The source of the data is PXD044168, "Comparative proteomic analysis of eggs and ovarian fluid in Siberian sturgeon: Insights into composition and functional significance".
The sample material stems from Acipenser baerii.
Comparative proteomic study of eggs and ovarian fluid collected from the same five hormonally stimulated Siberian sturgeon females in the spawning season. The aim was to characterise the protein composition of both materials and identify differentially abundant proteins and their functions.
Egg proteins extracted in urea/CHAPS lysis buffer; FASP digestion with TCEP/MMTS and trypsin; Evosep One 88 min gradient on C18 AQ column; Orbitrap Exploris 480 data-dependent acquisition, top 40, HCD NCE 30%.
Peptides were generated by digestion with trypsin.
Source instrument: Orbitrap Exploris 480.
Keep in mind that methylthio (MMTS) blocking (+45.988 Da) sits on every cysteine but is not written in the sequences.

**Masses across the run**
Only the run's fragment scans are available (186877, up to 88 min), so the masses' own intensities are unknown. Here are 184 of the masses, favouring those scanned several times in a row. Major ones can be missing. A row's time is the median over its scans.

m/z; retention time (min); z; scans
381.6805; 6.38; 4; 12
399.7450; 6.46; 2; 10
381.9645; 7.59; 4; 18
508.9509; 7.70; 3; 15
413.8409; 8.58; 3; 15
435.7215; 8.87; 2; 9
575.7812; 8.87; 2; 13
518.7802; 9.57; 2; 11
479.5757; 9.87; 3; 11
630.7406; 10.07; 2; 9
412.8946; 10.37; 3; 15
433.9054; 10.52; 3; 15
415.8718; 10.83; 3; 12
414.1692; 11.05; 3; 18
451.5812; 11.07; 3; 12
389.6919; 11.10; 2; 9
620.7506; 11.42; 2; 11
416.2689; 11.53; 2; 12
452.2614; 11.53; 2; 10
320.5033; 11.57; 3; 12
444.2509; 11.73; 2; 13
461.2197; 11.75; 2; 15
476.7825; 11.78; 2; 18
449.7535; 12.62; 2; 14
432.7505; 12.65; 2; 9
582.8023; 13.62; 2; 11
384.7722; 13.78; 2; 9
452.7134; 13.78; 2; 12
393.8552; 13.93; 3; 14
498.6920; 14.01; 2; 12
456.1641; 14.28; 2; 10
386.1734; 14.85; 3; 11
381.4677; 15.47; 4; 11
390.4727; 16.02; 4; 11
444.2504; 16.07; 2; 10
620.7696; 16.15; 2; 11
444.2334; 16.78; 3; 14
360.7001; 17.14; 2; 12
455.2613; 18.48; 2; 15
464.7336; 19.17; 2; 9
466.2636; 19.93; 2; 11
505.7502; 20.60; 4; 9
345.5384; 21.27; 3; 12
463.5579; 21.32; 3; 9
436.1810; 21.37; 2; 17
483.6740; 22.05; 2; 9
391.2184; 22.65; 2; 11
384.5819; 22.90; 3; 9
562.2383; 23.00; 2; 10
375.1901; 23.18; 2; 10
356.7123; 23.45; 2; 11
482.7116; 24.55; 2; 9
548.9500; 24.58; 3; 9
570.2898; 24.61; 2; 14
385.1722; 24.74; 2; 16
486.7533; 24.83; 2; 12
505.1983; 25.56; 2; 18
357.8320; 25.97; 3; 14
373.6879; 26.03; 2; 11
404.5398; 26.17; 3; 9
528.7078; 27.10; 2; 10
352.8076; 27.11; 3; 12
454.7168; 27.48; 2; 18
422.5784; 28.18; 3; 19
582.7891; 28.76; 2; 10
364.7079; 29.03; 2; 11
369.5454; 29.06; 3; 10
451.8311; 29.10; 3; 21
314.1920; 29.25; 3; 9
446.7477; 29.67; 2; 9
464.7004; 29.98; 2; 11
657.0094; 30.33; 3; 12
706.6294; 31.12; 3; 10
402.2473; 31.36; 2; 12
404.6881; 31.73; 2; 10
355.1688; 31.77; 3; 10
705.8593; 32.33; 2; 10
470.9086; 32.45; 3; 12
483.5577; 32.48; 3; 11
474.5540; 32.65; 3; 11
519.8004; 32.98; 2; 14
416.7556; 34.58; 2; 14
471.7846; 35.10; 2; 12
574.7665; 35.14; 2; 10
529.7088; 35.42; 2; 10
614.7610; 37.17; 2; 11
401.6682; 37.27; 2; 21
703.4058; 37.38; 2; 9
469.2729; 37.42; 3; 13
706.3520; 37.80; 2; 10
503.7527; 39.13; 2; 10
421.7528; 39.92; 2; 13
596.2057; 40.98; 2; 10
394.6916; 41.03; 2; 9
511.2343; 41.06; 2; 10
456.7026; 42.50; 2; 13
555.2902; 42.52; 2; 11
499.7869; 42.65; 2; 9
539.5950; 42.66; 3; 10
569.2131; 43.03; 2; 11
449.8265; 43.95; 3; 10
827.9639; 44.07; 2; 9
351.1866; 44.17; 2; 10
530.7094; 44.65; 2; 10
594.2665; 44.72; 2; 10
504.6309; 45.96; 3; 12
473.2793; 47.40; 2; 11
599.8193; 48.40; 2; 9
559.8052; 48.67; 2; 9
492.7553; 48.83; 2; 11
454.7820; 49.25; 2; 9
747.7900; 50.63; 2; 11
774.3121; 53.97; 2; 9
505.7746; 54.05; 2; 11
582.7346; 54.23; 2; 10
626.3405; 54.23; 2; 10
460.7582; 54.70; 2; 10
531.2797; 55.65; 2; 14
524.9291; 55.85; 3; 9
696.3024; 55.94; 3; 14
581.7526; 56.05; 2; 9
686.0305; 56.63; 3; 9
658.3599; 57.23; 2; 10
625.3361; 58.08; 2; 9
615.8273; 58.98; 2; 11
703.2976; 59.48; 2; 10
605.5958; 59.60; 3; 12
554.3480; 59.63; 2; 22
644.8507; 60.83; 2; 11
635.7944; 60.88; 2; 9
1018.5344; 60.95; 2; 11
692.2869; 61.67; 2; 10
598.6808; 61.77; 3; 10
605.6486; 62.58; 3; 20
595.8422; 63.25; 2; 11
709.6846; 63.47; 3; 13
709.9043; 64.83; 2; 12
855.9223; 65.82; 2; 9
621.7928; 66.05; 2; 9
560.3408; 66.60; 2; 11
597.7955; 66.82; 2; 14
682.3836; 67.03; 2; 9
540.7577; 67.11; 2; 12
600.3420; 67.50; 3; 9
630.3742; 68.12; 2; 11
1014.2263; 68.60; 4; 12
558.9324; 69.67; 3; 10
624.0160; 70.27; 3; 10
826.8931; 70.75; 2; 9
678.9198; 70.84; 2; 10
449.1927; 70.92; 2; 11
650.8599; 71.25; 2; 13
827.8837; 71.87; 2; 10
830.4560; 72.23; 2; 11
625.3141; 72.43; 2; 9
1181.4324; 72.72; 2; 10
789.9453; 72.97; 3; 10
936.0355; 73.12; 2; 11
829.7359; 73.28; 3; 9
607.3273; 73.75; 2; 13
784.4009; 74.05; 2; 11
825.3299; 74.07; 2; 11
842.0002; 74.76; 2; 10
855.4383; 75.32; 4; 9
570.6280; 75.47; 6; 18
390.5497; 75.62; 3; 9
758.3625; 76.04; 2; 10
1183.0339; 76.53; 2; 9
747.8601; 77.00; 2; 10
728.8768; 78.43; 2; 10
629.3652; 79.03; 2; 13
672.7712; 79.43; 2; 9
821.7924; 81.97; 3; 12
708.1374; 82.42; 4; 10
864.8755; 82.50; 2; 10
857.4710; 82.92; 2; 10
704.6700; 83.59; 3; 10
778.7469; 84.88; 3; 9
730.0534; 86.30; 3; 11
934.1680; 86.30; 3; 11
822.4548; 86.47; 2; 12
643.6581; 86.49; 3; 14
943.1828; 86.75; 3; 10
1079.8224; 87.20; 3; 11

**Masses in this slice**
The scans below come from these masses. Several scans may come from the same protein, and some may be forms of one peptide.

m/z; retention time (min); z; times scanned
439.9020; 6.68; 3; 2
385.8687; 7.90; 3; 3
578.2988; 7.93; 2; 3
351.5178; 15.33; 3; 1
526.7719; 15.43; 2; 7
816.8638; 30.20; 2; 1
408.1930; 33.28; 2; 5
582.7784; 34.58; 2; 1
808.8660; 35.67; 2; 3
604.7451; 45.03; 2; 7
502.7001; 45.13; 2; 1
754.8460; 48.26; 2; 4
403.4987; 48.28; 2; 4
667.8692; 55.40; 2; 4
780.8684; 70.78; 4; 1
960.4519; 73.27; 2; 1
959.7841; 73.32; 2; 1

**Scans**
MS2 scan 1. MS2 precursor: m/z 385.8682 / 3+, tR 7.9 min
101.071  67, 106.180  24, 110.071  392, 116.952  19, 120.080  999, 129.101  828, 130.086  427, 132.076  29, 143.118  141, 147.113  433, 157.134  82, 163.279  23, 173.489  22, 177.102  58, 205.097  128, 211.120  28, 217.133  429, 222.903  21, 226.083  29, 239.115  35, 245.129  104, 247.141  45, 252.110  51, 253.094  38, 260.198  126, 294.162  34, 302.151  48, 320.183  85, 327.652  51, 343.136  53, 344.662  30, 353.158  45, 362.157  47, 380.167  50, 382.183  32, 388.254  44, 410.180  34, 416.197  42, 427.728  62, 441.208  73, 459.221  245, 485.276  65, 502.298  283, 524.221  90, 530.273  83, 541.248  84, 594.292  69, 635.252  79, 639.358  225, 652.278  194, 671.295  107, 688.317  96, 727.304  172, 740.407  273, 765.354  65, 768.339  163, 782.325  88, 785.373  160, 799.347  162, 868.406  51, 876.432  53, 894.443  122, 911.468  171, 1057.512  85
Marked peaks:
mz,ion
147.113,y1 +K
260.198,y2 +L
388.254,y3 +Q
502.298,y4 +N
639.358,y5 +H
320.183,y5(2+)
740.407,y6 +T
427.728,y7(2+) +N
911.468,y8 +G
245.129,b2 +PF
302.151,b3 +G
416.197,b4 +N
327.652,b6(2+) +TH
768.339,b7 +N
129.101,y1-18
130.086,y1-17
485.276,y4-17
894.443,y8-17
217.133,a2
177.102,internal FG-28
205.097,internal FG
211.120,internal TH-28
239.115,internal TH
252.110,internal HN
353.158,internal NTH
380.167,internal HNQ
410.180,internal GNTH
101.071,imm. Q
110.071,imm. H
120.080,imm. F
Best match: PFGNTHNQLK
Confidence: 99%
Protein: creatine kinase (CKB, A0AAD8CGR3, Acipenser oxyrinchus)

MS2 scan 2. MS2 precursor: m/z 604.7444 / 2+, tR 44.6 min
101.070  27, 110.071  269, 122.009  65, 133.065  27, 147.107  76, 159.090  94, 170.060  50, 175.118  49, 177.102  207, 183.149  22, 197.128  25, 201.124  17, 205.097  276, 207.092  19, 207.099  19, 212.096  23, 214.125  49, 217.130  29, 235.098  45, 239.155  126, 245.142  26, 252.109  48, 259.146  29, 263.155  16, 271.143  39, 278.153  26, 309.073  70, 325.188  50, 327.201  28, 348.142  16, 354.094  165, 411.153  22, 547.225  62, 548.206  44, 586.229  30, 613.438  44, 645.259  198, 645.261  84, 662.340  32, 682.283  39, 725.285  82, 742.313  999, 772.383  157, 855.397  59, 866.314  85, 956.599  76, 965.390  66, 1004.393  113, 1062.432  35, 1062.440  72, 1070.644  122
Marked peaks:
mz,ion
175.118,y1 +R
411.153,y3 +CS
548.206,y4 +H
645.259,y5 +P
742.313,y6 +P
855.397,y7 +L
1004.393,y8 +C
205.097,b2 +GF
354.094,b3 +C
725.285,y6-17
177.102,a2
110.071,imm. H
Best match: GFCLPPHCSR
Confidence: 99%
Protein: creatine kinase (CKB, A0AAD8CGR3, Acipenser oxyrinchus)

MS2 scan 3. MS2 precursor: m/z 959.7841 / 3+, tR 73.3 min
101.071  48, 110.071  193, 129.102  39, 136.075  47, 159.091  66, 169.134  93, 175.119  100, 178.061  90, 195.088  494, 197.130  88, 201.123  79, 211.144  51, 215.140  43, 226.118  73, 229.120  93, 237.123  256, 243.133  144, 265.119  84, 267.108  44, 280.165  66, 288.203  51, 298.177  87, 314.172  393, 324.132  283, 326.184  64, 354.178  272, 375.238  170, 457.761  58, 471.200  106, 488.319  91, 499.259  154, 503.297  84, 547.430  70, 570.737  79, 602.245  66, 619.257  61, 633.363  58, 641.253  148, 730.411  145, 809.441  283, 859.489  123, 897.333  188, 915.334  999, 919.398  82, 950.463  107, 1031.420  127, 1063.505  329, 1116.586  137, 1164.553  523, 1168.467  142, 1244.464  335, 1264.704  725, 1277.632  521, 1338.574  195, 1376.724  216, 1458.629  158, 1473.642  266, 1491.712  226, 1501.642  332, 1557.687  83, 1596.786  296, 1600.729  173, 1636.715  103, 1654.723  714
Marked peaks:
mz,ion
175.119,y1 +R
288.203,y2 +L
503.297,y5 +GTG
730.411,y7 +NL
457.761,y9(2+) +PS
1063.505,y10 +C
1164.553,y11 +T
1277.632,y12 +L
1376.724,y13 +V
1596.786,y15 +GY
195.088,b2 +GH
324.132,b3 +E
471.200,b4 +F
602.245,b5 +M
1031.420,b8 +WNE
1168.467,b9 +H
1338.574,b11 +LG
1501.642,b12 +Y
1600.729,b13 +V
1473.642,a12
110.071,imm. H
136.075,imm. Y
159.091,imm. W
Best match: GHEFMWNEHLGYVLTCPSNLGTGLR
Confidence: 99%
Protein: creatine kinase (CKB, A0AAD8CGR3, Acipenser oxyrinchus)

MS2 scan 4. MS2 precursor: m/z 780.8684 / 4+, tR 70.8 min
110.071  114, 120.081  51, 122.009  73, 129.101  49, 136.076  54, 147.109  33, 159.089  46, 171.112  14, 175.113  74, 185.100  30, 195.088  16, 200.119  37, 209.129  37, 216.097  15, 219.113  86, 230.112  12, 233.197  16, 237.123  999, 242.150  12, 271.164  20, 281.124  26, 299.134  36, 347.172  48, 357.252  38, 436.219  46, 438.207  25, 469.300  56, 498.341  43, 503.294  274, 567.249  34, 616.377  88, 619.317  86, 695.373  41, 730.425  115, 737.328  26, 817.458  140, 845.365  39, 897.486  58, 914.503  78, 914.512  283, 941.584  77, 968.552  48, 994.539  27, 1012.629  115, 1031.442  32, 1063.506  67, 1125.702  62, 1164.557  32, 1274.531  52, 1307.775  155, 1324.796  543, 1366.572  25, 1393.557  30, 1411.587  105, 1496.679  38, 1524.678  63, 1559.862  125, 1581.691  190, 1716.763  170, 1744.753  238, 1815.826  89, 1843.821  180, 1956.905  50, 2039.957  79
Relative to scan 3, this peptide measures about 243.11 Da heavier. Shared peaks include scan 3's y5, y7, y10 and y11. Moved by the same mass: scan 3's b2 to 438.207 (b4 here), b3 to 567.249 (b5 here), b5 to 845.365 (b7 here), b8 to 1274.531 (b10 here), b9 to 1411.587 (b11 here).
Marked peaks:
mz,ion
503.294,y5
616.377,y6 +L
730.425,y7 +N
817.458,y8 +S
914.503,y9 +P
1063.506,y10 +C
1164.557,y11 +T
438.207,b4
567.249,b5 +E
845.365,b7 +FM
1031.442,b8 +W
1274.531,b10 +NE
1411.587,b11 +H
1524.678,b12 +L
1581.691,b13 +G
1744.753,b14 +Y
1843.821,b15 +V
1956.905,b16 +L
897.486,y9-17
1393.557,b11-18
2039.957,b17-18
1496.679,a12
1716.763,a14
1815.826,a15
216.097,internal GTG
281.124,internal PSN-18
299.134,internal PSN
110.071,imm. H
120.081,imm. F
136.076,imm. Y
159.089,imm. W
Best match: DKGHEFMWNEHLGYVLTCPSNLGTGLR
Confidence: 99%
Protein: creatine kinase (CKB, A0AAD8CGR3, Acipenser oxyrinchus)

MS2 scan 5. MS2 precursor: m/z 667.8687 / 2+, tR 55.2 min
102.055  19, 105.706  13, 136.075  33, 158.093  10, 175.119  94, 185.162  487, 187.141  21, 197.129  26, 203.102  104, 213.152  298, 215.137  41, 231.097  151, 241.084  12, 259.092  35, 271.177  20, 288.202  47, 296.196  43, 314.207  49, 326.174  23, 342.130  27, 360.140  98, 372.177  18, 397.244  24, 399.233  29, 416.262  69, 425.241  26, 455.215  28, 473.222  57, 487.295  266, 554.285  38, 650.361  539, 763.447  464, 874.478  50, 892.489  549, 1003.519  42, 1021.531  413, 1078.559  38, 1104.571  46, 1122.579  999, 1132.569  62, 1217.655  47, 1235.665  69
Marked peaks:
mz,ion
175.119,y1 +R
288.202,y2 +L
416.262,y3 +Q
487.295,y4 +A
650.361,y5 +Y
763.447,y6 +L
892.489,y7 +E
1021.531,y8 +E
1122.579,y9 +T
1235.665,y10 +L
314.207,b3 +VLT
158.093,y1-17
271.177,y2-17
399.233,y3-17
874.478,y7-18
1003.519,y8-18
1104.571,y9-18
1217.655,y10-18
296.196,b3-18
425.241,b4-18
554.285,b5-18
185.162,a2
203.102,internal TE-28
231.097,internal TE
241.084,internal EE-18
259.092,internal EE
342.130,internal TEE-18
360.140,internal TEE
372.177,internal EEL
473.222,internal LTEE
102.055,imm. E
136.075,imm. Y
Best match: VLTEELYAQLR
Confidence: 99%
Protein: creatine kinase (CKB, A0AAD8CGR3, Acipenser oxyrinchus)

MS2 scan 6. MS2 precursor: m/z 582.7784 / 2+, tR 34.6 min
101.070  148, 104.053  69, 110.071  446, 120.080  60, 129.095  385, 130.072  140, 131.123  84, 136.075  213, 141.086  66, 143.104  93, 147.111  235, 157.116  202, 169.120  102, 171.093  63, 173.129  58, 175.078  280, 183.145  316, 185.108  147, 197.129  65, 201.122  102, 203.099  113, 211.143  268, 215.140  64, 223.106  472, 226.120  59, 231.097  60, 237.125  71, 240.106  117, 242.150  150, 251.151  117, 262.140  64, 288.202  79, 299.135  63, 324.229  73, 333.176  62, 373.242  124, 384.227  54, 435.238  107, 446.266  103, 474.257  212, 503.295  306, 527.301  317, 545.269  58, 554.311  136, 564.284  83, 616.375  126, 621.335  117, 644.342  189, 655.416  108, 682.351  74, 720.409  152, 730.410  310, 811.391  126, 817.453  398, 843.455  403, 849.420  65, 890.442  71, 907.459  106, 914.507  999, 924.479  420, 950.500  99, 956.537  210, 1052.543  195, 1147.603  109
Compared with scan 3, the neutral mass is about 1712.79 Da lighter. The peaks in common include scan 3's y2, y5 and y7.
Marked peaks:
mz,ion
288.202,y2 +LR
446.266,y4 +TG
503.295,y5 +G
616.375,y6 +L
730.410,y7 +N
817.453,y8 +S
914.507,y9 +P
299.135,internal PSN
Best match: TCPSNLGTGLR
Confidence: 99%
Protein: creatine kinase (CKB, A0AAD8CGR3, Acipenser oxyrinchus)

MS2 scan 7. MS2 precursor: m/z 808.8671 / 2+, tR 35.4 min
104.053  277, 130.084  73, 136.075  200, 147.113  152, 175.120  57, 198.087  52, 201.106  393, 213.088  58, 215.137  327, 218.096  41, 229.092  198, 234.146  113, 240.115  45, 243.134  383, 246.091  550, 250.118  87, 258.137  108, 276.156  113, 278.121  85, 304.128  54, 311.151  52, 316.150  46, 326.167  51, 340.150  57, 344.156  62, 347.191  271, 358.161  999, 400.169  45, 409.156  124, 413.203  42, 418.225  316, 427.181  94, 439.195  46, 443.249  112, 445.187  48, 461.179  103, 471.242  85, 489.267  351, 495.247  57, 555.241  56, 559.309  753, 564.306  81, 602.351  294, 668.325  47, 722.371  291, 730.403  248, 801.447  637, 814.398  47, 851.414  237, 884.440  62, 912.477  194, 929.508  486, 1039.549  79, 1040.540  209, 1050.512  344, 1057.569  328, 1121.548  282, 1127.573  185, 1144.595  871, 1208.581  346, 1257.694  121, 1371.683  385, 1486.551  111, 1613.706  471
Marked peaks:
mz,ion
147.113,y1 +K
234.146,y2 +S
559.309,y5 +PDL
722.371,y6 +Y
851.414,y7 +E
1050.512,y9 +AQ
1121.548,y10 +A
1208.581,y11 +S
246.091,b2 +MN
409.156,b3 +Y
130.084,y1-17
218.096,a2
316.150,internal DLS
413.203,internal PDLS
104.053,imm. M
136.075,imm. Y
Best match: MNYSAAQEYPDLSK
Confidence: 99%
Protein: creatine kinase (CKB, A0AAD8CGR3, Acipenser oxyrinchus)
Probably co-isolated: IEDLSQQAQLAAAEK [z=2] - b2 243.134, y2 276.156, y3 347.191, b3 358.161, b4 471.242, y5 489.267, y6 602.351, y8 801.447, b7 814.398, y9 929.508, y10 1057.569, y11 1144.595

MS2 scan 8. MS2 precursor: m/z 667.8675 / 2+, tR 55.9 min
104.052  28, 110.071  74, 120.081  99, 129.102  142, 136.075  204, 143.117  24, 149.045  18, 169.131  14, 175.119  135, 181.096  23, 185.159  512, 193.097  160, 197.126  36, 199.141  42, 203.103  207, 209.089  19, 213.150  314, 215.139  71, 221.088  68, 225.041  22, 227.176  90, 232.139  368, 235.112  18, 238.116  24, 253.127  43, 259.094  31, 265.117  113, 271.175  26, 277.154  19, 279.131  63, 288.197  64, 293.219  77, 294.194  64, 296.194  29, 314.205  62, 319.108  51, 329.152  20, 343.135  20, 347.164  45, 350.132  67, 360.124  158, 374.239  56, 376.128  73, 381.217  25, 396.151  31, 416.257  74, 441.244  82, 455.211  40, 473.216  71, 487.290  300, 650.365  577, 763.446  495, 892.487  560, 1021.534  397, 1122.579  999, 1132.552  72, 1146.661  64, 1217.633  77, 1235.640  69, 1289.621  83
The same precursor as scan 5. Shared peaks include scan 5's y3, y4, y5, y6, y7, y8, y9 and y10.
Marked peaks:
mz,ion
175.119,y1 +R
288.197,y2 +L
416.257,y3 +Q
487.290,y4 +A
650.365,y5 +Y
763.446,y6 +L
892.487,y7 +E
1021.534,y8 +E
1122.579,y9 +T
1235.640,y10 +L
314.205,b3 +VLT
271.175,y2-17
1217.633,y10-18
296.194,b3-18
197.126,internal LT-18
215.139,internal LT
259.094,internal EE
277.154,internal LY
136.075,imm. Y
Best match: VLTEELYAQLR
Confidence: 99%
Protein: creatine kinase (CKB, A0AAD8CGR3, Acipenser oxyrinchus)

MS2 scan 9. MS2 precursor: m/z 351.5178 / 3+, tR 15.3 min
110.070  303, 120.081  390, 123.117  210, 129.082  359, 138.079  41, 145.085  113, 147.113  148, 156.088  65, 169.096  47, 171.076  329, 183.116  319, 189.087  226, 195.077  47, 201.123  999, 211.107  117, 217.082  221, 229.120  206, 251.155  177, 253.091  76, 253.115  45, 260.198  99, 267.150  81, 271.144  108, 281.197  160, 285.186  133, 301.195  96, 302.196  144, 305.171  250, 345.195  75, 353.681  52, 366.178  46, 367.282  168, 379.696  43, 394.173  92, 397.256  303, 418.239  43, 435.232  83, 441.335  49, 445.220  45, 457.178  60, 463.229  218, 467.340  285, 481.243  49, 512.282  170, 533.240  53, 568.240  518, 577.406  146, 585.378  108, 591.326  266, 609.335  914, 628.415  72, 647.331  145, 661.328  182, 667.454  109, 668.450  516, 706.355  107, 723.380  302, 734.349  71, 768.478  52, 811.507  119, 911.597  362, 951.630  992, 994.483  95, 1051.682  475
Marked peaks:
mz,ion
147.113,y1 +K
260.198,y2 +L
397.256,y3 +H
512.282,y4 +D
609.335,y5 +P
305.171,y5(2+)
723.380,y6 +N
217.082,b2 +TD
591.326,y5-18
706.355,y6-17
353.681,y6-17(2+)
189.087,a2
366.178,internal DHL
463.229,internal PDHL
110.070,imm. H
Best match: TDLNPDHLK
Confidence: 99%
Protein: creatine kinase (CKB, A0AAD8CGR3, Acipenser oxyrinchus)

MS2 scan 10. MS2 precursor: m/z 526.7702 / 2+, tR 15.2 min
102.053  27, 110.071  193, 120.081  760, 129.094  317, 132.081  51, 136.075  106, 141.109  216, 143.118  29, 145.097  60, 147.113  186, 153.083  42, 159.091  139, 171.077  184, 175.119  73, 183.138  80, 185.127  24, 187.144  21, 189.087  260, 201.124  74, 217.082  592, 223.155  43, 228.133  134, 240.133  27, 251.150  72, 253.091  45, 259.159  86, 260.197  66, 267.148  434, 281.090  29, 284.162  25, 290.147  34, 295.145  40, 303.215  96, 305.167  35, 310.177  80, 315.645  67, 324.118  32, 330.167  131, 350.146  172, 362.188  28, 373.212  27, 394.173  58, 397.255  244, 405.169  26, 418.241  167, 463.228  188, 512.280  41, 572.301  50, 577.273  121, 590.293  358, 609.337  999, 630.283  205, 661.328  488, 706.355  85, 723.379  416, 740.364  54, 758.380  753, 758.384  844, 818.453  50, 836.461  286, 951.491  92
The same neutral mass as scan 9, at another charge and at about the same time. Recurring here: scan 9's b2, y1, y2, y3, y4, y5, y5(2+) and y6.
Marked peaks:
mz,ion
147.113,y1 +K
260.197,y2 +L
397.255,y3 +H
512.280,y4 +D
609.337,y5 +P
305.167,y5(2+)
723.379,y6 +N
362.188,y6(2+)
836.461,y7 +L
951.491,y8 +D
217.082,b2 +TD
330.167,b3 +L
706.355,y6-17
818.453,y7-18
189.087,a2
350.146,internal PDH
463.228,internal PDHL
110.071,imm. H
Best match: TDLNPDHLK
Confidence: 99%
Protein: creatine kinase (CKB, A0AAD8CGR3, Acipenser oxyrinchus)

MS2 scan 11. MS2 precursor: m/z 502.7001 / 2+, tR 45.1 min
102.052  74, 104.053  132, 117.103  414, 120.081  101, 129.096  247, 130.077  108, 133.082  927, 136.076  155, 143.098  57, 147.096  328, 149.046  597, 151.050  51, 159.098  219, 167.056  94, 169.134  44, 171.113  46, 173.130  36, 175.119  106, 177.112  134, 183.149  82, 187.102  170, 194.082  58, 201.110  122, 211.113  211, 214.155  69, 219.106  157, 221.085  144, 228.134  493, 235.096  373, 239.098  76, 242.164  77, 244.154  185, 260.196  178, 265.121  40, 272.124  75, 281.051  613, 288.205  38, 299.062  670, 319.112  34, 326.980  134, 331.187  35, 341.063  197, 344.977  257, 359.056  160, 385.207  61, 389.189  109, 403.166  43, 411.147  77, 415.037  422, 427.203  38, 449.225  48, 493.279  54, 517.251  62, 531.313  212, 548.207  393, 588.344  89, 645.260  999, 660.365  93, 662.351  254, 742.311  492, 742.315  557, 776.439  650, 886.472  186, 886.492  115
Relative to scan 2, this peptide measures about 204.09 Da lighter. Recurring here: scan 2's y1, y3, y4, y5 and y6.
Marked peaks:
mz,ion
175.119,y1 +R
411.147,y3 +CS
548.207,y4 +H
645.260,y5 +P
742.311,y6 +P
235.096,a2
Best match: CLPPHCSR
Confidence: 98%
Protein: creatine kinase (CKB, A0AAD8CGR3, Acipenser oxyrinchus)

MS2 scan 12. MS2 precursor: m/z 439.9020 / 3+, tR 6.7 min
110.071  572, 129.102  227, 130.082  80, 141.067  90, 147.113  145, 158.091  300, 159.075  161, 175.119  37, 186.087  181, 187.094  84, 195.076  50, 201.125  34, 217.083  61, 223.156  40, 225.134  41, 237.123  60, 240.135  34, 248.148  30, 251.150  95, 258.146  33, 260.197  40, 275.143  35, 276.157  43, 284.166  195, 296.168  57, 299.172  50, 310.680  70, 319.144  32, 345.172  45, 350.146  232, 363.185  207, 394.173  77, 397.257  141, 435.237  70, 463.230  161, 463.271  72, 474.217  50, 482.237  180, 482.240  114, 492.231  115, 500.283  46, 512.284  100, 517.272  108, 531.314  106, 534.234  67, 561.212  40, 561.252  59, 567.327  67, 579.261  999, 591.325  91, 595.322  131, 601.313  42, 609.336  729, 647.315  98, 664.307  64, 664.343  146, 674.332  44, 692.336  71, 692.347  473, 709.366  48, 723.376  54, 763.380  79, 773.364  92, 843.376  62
Relative to scan 9, the neutral mass is about 265.15 Da heavier. Recurring here: that scan's y1, y2, y3, y4, y5 and y6. Moved by the same mass: scan 9's b2 to 482.237 (b4 here).
Marked peaks:
mz,ion
147.113,y1 +K
260.197,y2 +L
397.257,y3 +H
512.284,y4 +D
609.336,y5 +P
723.376,y6 +N
482.237,b4
595.322,b5 +L
709.366,b6 +N
129.102,y1-18
591.325,y5-18
296.168,y5-18(2+)
248.148,b2-18
692.336,b6-17
567.327,a5
350.146,internal PDH
463.230,internal PDHL
110.071,imm. H
Best match: HKTDLNPDHLK
Confidence: 99%
Protein: creatine kinase (CKB, A0AAD8CGR3, Acipenser oxyrinchus)
Probably co-isolated: NAISESEK [z=2] - b2 186.087, y2 276.157, b3 299.172, y3 363.185, y4 492.231, y5 579.261, y6 692.347, y7 763.380

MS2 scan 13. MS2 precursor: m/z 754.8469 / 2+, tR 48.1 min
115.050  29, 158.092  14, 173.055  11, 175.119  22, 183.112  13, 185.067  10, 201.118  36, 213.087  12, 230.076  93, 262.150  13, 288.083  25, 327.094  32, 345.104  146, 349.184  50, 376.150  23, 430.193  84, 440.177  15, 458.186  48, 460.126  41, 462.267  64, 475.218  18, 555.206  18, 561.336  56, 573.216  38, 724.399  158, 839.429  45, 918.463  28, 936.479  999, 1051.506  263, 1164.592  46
Marked peaks:
mz,ion
175.119,y1 +R
262.150,y2 +S
349.184,y3 +S
462.267,y4 +L
561.336,y5 +V
724.399,y6 +Y
839.429,y7 +D
936.479,y8 +P
1051.506,y9 +D
1164.592,y10 +L
115.050,b2 +GG
230.076,b3 +D
345.104,b4 +D
458.186,b5 +L
573.216,b6 +D
158.092,y1-17
918.463,y8-18
327.094,b4-18
440.177,b5-18
555.206,b6-18
430.193,a5
173.055,internal GD
213.087,internal DP
288.083,internal GDD
376.150,internal PDY
475.218,internal PDYV
Best match: GGDDLDPDYVLSSR
Confidence: 99%
Protein: creatine kinase (CKB, A0AAD8CGR3, Acipenser oxyrinchus)

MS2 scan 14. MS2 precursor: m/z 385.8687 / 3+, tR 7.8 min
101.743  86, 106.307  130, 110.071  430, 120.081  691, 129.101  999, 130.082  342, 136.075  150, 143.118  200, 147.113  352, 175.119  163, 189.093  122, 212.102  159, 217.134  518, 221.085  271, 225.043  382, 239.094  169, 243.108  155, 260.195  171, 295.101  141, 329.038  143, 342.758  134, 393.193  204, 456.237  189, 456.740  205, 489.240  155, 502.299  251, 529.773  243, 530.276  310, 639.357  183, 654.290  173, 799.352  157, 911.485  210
Same precursor as scan 1 and at about the same time. Recurring here: scan 1's y1, y2, y4, y5 and y8.
Marked peaks:
mz,ion
147.113,y1 +K
260.195,y2 +L
502.299,y4 +NQ
639.357,y5 +H
911.485,y8 +GNT
456.237,y8(2+)
529.773,y9(2+) +F
654.290,b6
129.101,y1-18
217.134,a2
243.108,internal NQ
110.071,imm. H
120.081,imm. F
456.740,y8(2+) isotope
530.276,y9(2+) isotope
Best match: PFGNTHNQLK
Confidence: 99%
Protein: creatine kinase (CKB, A0AAD8CGR3, Acipenser oxyrinchus)

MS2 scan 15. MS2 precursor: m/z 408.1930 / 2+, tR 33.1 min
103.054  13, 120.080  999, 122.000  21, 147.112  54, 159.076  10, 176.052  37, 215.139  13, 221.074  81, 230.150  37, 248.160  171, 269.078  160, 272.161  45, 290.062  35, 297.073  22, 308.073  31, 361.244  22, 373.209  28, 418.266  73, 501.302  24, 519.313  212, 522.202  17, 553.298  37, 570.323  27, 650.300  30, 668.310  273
Marked peaks:
mz,ion
147.112,y1 +K
248.160,y2 +T
361.244,y3 +L
418.266,y4 +G
519.313,y5 +T
668.310,y6 +C
297.073,b2 +FC
230.150,y2-18
501.302,y5-18
650.300,y6-18
269.078,a2
159.076,internal TG
215.139,internal LT
272.161,internal TGL
290.062,internal CTG-18
308.073,internal CTG
373.209,internal TGLT
120.080,imm. F
Best match: FCTGLTK
Confidence: 99%
Protein: creatine kinase (CKB, A0AAD8CGR3, Acipenser oxyrinchus)

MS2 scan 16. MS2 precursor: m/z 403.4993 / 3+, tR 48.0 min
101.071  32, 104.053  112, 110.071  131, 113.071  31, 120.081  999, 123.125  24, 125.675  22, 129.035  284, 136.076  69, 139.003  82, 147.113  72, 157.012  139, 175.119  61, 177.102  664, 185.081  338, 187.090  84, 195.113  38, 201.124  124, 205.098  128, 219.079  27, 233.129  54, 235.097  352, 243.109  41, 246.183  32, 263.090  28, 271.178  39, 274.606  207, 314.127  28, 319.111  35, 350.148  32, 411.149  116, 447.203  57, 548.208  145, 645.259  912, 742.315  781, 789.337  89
Same neutral mass as scan 2, in a different charge state, but 3 min later. Recurring here: scan 2's b2, y1, y3, y4, y5 and y6.
Marked peaks:
mz,ion
175.119,y1 +R
411.149,y3 +CS
548.208,y4 +H
274.606,y4(2+)
645.259,y5 +P
742.315,y6 +P
205.098,b2 +GF
314.127,y5-18(2+)
187.090,b2-18
177.102,a2
195.113,internal PP
263.090,internal CL
110.071,imm. H
120.081,imm. F
Best match: GFCLPPHCSR
Confidence: 99%
Protein: creatine kinase (CKB, A0AAD8CGR3, Acipenser oxyrinchus)

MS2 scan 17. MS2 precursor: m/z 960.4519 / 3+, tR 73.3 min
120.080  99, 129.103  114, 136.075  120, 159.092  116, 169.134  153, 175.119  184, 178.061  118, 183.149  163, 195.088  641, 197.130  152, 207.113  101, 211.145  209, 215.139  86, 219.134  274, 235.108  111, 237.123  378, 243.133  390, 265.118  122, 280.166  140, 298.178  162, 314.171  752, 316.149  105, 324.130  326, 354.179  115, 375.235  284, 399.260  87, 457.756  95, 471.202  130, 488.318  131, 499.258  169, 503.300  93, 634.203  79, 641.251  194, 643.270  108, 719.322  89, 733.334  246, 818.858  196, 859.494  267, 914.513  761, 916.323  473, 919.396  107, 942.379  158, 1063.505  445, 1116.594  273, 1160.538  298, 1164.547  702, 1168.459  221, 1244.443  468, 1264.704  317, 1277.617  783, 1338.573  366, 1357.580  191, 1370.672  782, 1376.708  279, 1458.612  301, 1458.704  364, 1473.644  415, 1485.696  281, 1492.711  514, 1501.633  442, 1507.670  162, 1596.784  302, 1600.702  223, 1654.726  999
Marked peaks:
mz,ion
175.119,y1 +R
503.300,y5
914.513,y9
457.756,y9(2+)
1063.505,y10 +C
1164.547,y11 +T
1277.617,y12 +L
1376.708,y13 +V
1596.784,y15 +GY
195.088,b2 +GH
324.130,b3 +E
471.202,b4 +F
1168.459,b9
1338.573,b11 +LG
1501.633,b12 +Y
1600.702,b13 +V
1473.644,a12
120.080,imm. F
136.075,imm. Y
159.092,imm. W
Best match: GHEFMWNEHLGYVLTCPSNLGTGLR via the M+2 peak
Confidence: 99%
Protein: creatine kinase (CKB, A0AAD8CGR3, Acipenser oxyrinchus)

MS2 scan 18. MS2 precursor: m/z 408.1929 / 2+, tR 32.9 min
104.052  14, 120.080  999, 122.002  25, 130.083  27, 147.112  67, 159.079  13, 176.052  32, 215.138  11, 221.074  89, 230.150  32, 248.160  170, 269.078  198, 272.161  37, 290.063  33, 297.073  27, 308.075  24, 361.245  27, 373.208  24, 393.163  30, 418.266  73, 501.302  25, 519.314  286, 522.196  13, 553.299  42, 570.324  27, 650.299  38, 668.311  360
The same precursor as scan 15 and at about the same time. Recurring here: scan 15's b2, y1, y2, y3, y4, y5 and y6.
Marked peaks:
mz,ion
147.112,y1 +K
248.160,y2 +T
361.245,y3 +L
418.266,y4 +G
519.314,y5 +T
668.311,y6 +C
297.073,b2 +FC
230.150,y2-18
501.302,y5-18
650.299,y6-18
269.078,a2
215.138,internal LT
272.161,internal TGL
290.063,internal CTG-18
308.075,internal CTG
373.208,internal TGLT
120.080,imm. F
Best match: FCTGLTK
Confidence: 99%
Protein: creatine kinase (CKB, A0AAD8CGR3, Acipenser oxyrinchus)

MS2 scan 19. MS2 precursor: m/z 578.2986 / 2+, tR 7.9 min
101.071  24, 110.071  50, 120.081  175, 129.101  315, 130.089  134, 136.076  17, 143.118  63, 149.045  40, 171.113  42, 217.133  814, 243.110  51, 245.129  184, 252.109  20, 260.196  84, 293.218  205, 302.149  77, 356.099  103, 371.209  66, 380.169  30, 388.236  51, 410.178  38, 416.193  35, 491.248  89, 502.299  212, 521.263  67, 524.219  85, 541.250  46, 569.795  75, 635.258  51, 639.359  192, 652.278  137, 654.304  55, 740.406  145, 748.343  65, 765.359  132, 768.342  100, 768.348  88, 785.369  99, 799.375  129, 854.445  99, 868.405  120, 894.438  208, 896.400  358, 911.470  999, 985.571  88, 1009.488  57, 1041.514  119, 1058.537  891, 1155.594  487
The same neutral mass as scan 1, in a different charge state and at about the same time. The peaks in common include that scan's b3, b4, b7, y2, y4, y5, y6 and y8.
Marked peaks:
mz,ion
260.196,y2 +LK
502.299,y4 +NQ
639.359,y5 +H
740.406,y6 +T
854.445,y7 +N
911.470,y8 +G
1058.537,y9 +F
245.129,b2 +PF
302.149,b3 +G
416.193,b4 +N
654.304,b6 +TH
768.342,b7 +N
896.400,b8 +Q
1009.488,b9 +L
129.101,y1-18
894.438,y8-17
1041.514,y9-17
521.263,y9-17(2+)
217.133,a2
868.405,a8
1155.594,parent
243.110,internal NQ
252.109,internal HN
380.169,internal HNQ
410.178,internal GNTH
101.071,imm. Q
110.071,imm. H
120.081,imm. F
Best match: PFGNTHNQLK
Confidence: 99%
Protein: creatine kinase (CKB, A0AAD8CGR3, Acipenser oxyrinchus)

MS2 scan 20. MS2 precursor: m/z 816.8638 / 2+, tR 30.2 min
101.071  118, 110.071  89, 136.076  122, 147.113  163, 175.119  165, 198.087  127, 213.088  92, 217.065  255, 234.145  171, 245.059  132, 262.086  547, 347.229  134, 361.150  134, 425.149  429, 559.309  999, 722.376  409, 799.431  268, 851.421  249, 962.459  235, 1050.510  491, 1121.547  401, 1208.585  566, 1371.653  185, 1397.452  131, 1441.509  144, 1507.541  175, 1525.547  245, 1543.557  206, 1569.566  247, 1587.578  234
Relative to scan 7, the neutral mass is about 15.99 Da heavier. Recurring here: that scan's y1, y2, y5, y6, y7, y9, y10 and y11. Moved by the same mass: scan 7's b2 to 262.086, b3 to 425.149.
Marked peaks:
mz,ion
147.113,y1 +K
234.145,y2 +S
347.229,y3 +L
559.309,y5 +PD
722.376,y6 +Y
851.421,y7 +E
1050.510,y9 +AQ
1121.547,y10 +A
1208.585,y11 +S
1371.653,y12 +Y
262.086,b2 +M[Oxidation]N
425.149,b3 +Y
198.087,b2-64
245.059,b2-17
361.150,b3-64
213.088,internal PD
101.071,imm. Q
136.076,imm. Y
Best match: M[Oxidation]NYSAAQEYPDLSK
Confidence: 99%
Protein: creatine kinase (CKB, A0AAD8CGR3, Acipenser oxyrinchus)

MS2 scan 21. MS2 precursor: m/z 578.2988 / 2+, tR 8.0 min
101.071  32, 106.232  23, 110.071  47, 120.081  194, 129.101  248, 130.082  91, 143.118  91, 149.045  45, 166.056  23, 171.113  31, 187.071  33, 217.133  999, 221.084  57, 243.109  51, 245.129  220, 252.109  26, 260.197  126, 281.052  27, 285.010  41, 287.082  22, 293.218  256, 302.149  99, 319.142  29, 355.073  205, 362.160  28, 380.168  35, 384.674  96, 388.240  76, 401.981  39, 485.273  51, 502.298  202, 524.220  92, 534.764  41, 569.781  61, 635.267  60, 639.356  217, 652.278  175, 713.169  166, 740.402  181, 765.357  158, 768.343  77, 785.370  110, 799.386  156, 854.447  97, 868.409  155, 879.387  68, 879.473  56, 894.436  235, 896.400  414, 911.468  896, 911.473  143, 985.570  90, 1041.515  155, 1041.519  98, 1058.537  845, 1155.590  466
The same neutral mass as scan 1, at another charge and at about the same time. The peaks in common include that scan's b2, b3, b7, y2, y4, y5, y6 and y8.
Marked peaks:
mz,ion
260.197,y2 +LK
502.298,y4 +NQ
639.356,y5 +H
740.402,y6 +T
854.447,y7 +N
911.468,y8 +G
1058.537,y9 +F
245.129,b2 +PF
302.149,b3 +G
768.343,b7
384.674,b7(2+)
896.400,b8 +Q
129.101,y1-18
485.273,y4-17
894.436,y8-17
1041.515,y9-17
319.142,b6-17(2+)
217.133,a2
868.409,a8
569.781,parent-17(2+)
1155.590,parent
243.109,internal NQ
252.109,internal HN
380.168,internal HNQ
101.071,imm. Q
110.071,imm. H
120.081,imm. F
Best match: PFGNTHNQLK
Confidence: 99%
Protein: creatine kinase (CKB, A0AAD8CGR3, Acipenser oxyrinchus)

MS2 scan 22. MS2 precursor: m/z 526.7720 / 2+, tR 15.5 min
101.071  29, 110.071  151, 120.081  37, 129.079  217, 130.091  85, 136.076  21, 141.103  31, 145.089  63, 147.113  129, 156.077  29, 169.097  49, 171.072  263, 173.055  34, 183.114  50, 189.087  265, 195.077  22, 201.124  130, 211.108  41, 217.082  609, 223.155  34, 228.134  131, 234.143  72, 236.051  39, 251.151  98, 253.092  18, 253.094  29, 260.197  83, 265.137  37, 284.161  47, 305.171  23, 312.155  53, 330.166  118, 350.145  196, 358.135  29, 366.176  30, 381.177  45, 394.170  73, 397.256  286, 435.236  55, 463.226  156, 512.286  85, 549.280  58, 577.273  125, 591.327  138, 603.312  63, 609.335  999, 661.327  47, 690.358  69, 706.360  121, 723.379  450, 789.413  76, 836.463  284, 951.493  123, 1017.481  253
The same neutral mass as scan 9, at another charge and at about the same time. Shared peaks include scan 9's b2, y1, y2, y3, y4, y5, y5(2+) and y6.
Marked peaks:
mz,ion
147.113,y1 +K
260.197,y2 +L
397.256,y3 +H
512.286,y4 +D
609.335,y5 +P
305.171,y5(2+)
723.379,y6 +N
836.463,y7 +L
951.493,y8 +D
217.082,b2 +TD
330.166,b3 +L
591.327,y5-18
312.155,b3-18
189.087,a2
223.155,internal HL-28
228.134,internal LN
251.151,internal HL
253.094,internal DH
350.145,internal PDH
366.176,internal DHL
463.226,internal PDHL
110.071,imm. H
Best match: TDLNPDHLK
Confidence: 99%
Protein: creatine kinase (CKB, A0AAD8CGR3, Acipenser oxyrinchus)

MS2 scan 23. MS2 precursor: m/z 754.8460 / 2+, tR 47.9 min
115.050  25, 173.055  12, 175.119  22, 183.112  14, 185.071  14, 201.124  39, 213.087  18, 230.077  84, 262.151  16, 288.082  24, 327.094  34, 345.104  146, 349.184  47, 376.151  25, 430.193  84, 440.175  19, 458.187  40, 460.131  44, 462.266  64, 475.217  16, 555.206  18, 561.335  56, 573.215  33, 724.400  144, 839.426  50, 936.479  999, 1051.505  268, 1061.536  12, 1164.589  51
Same precursor as scan 13 and at about the same time. Recurring here: that scan's y3, y4, y5, y6, y7, y8, y9 and y10.
Marked peaks:
mz,ion
175.119,y1 +R
262.151,y2 +S
349.184,y3 +S
462.266,y4 +L
561.335,y5 +V
724.400,y6 +Y
839.426,y7 +D
936.479,y8 +P
1051.505,y9 +D
1164.589,y10 +L
115.050,b2 +GG
230.077,b3 +D
345.104,b4 +D
458.187,b5 +L
573.215,b6 +D
327.094,b4-18
440.175,b5-18
555.206,b6-18
430.193,a5
173.055,internal GD
183.112,internal LS-18
201.124,internal LS
213.087,internal DP
288.082,internal GDD
376.151,internal PDY
475.217,internal PDYV
Best match: GGDDLDPDYVLSSR
Confidence: 99%
Protein: creatine kinase (CKB, A0AAD8CGR3, Acipenser oxyrinchus)

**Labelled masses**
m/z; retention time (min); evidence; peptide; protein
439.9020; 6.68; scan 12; HKTDLNPDHLK; CKB
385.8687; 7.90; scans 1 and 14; PFGNTHNQLK; CKB
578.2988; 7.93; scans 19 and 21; PFGNTHNQLK; CKB
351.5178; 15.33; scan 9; TDLNPDHLK; CKB
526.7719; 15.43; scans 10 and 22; TDLNPDHLK; CKB
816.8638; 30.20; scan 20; M[Oxidation]NYSAAQEYPDLSK; CKB
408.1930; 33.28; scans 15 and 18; FCTGLTK; CKB
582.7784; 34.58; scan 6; TCPSNLGTGLR; CKB
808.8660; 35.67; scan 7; MNYSAAQEYPDLSK; CKB
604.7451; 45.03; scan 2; GFCLPPHCSR; CKB
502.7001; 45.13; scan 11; CLPPHCSR; CKB
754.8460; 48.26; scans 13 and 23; GGDDLDPDYVLSSR; CKB
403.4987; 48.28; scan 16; GFCLPPHCSR; CKB
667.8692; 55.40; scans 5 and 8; VLTEELYAQLR; CKB
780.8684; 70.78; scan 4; DKGHEFMWNEHLGYVLTCPSNLGTGLR; CKB
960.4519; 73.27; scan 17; GHEFMWNEHLGYVLTCPSNLGTGLR via the M+2 peak; CKB
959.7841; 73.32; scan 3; GHEFMWNEHLGYVLTCPSNLGTGLR; CKB

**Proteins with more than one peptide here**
- Scans 1, 2, 3, 4, 5, 6, 7, 8, 9, 10, 11, 12, 13, 14, 15, 16, 17, 18, 19, 20, 21, 22 and 23: 12 peptides of creatine kinase (CKB, A0AAD8CGR3, Acipenser oxyrinchus). These scans cover residues 2-25, 33-43, 106-130, 139-148, 248-254 and 261-287 of its 376 residues.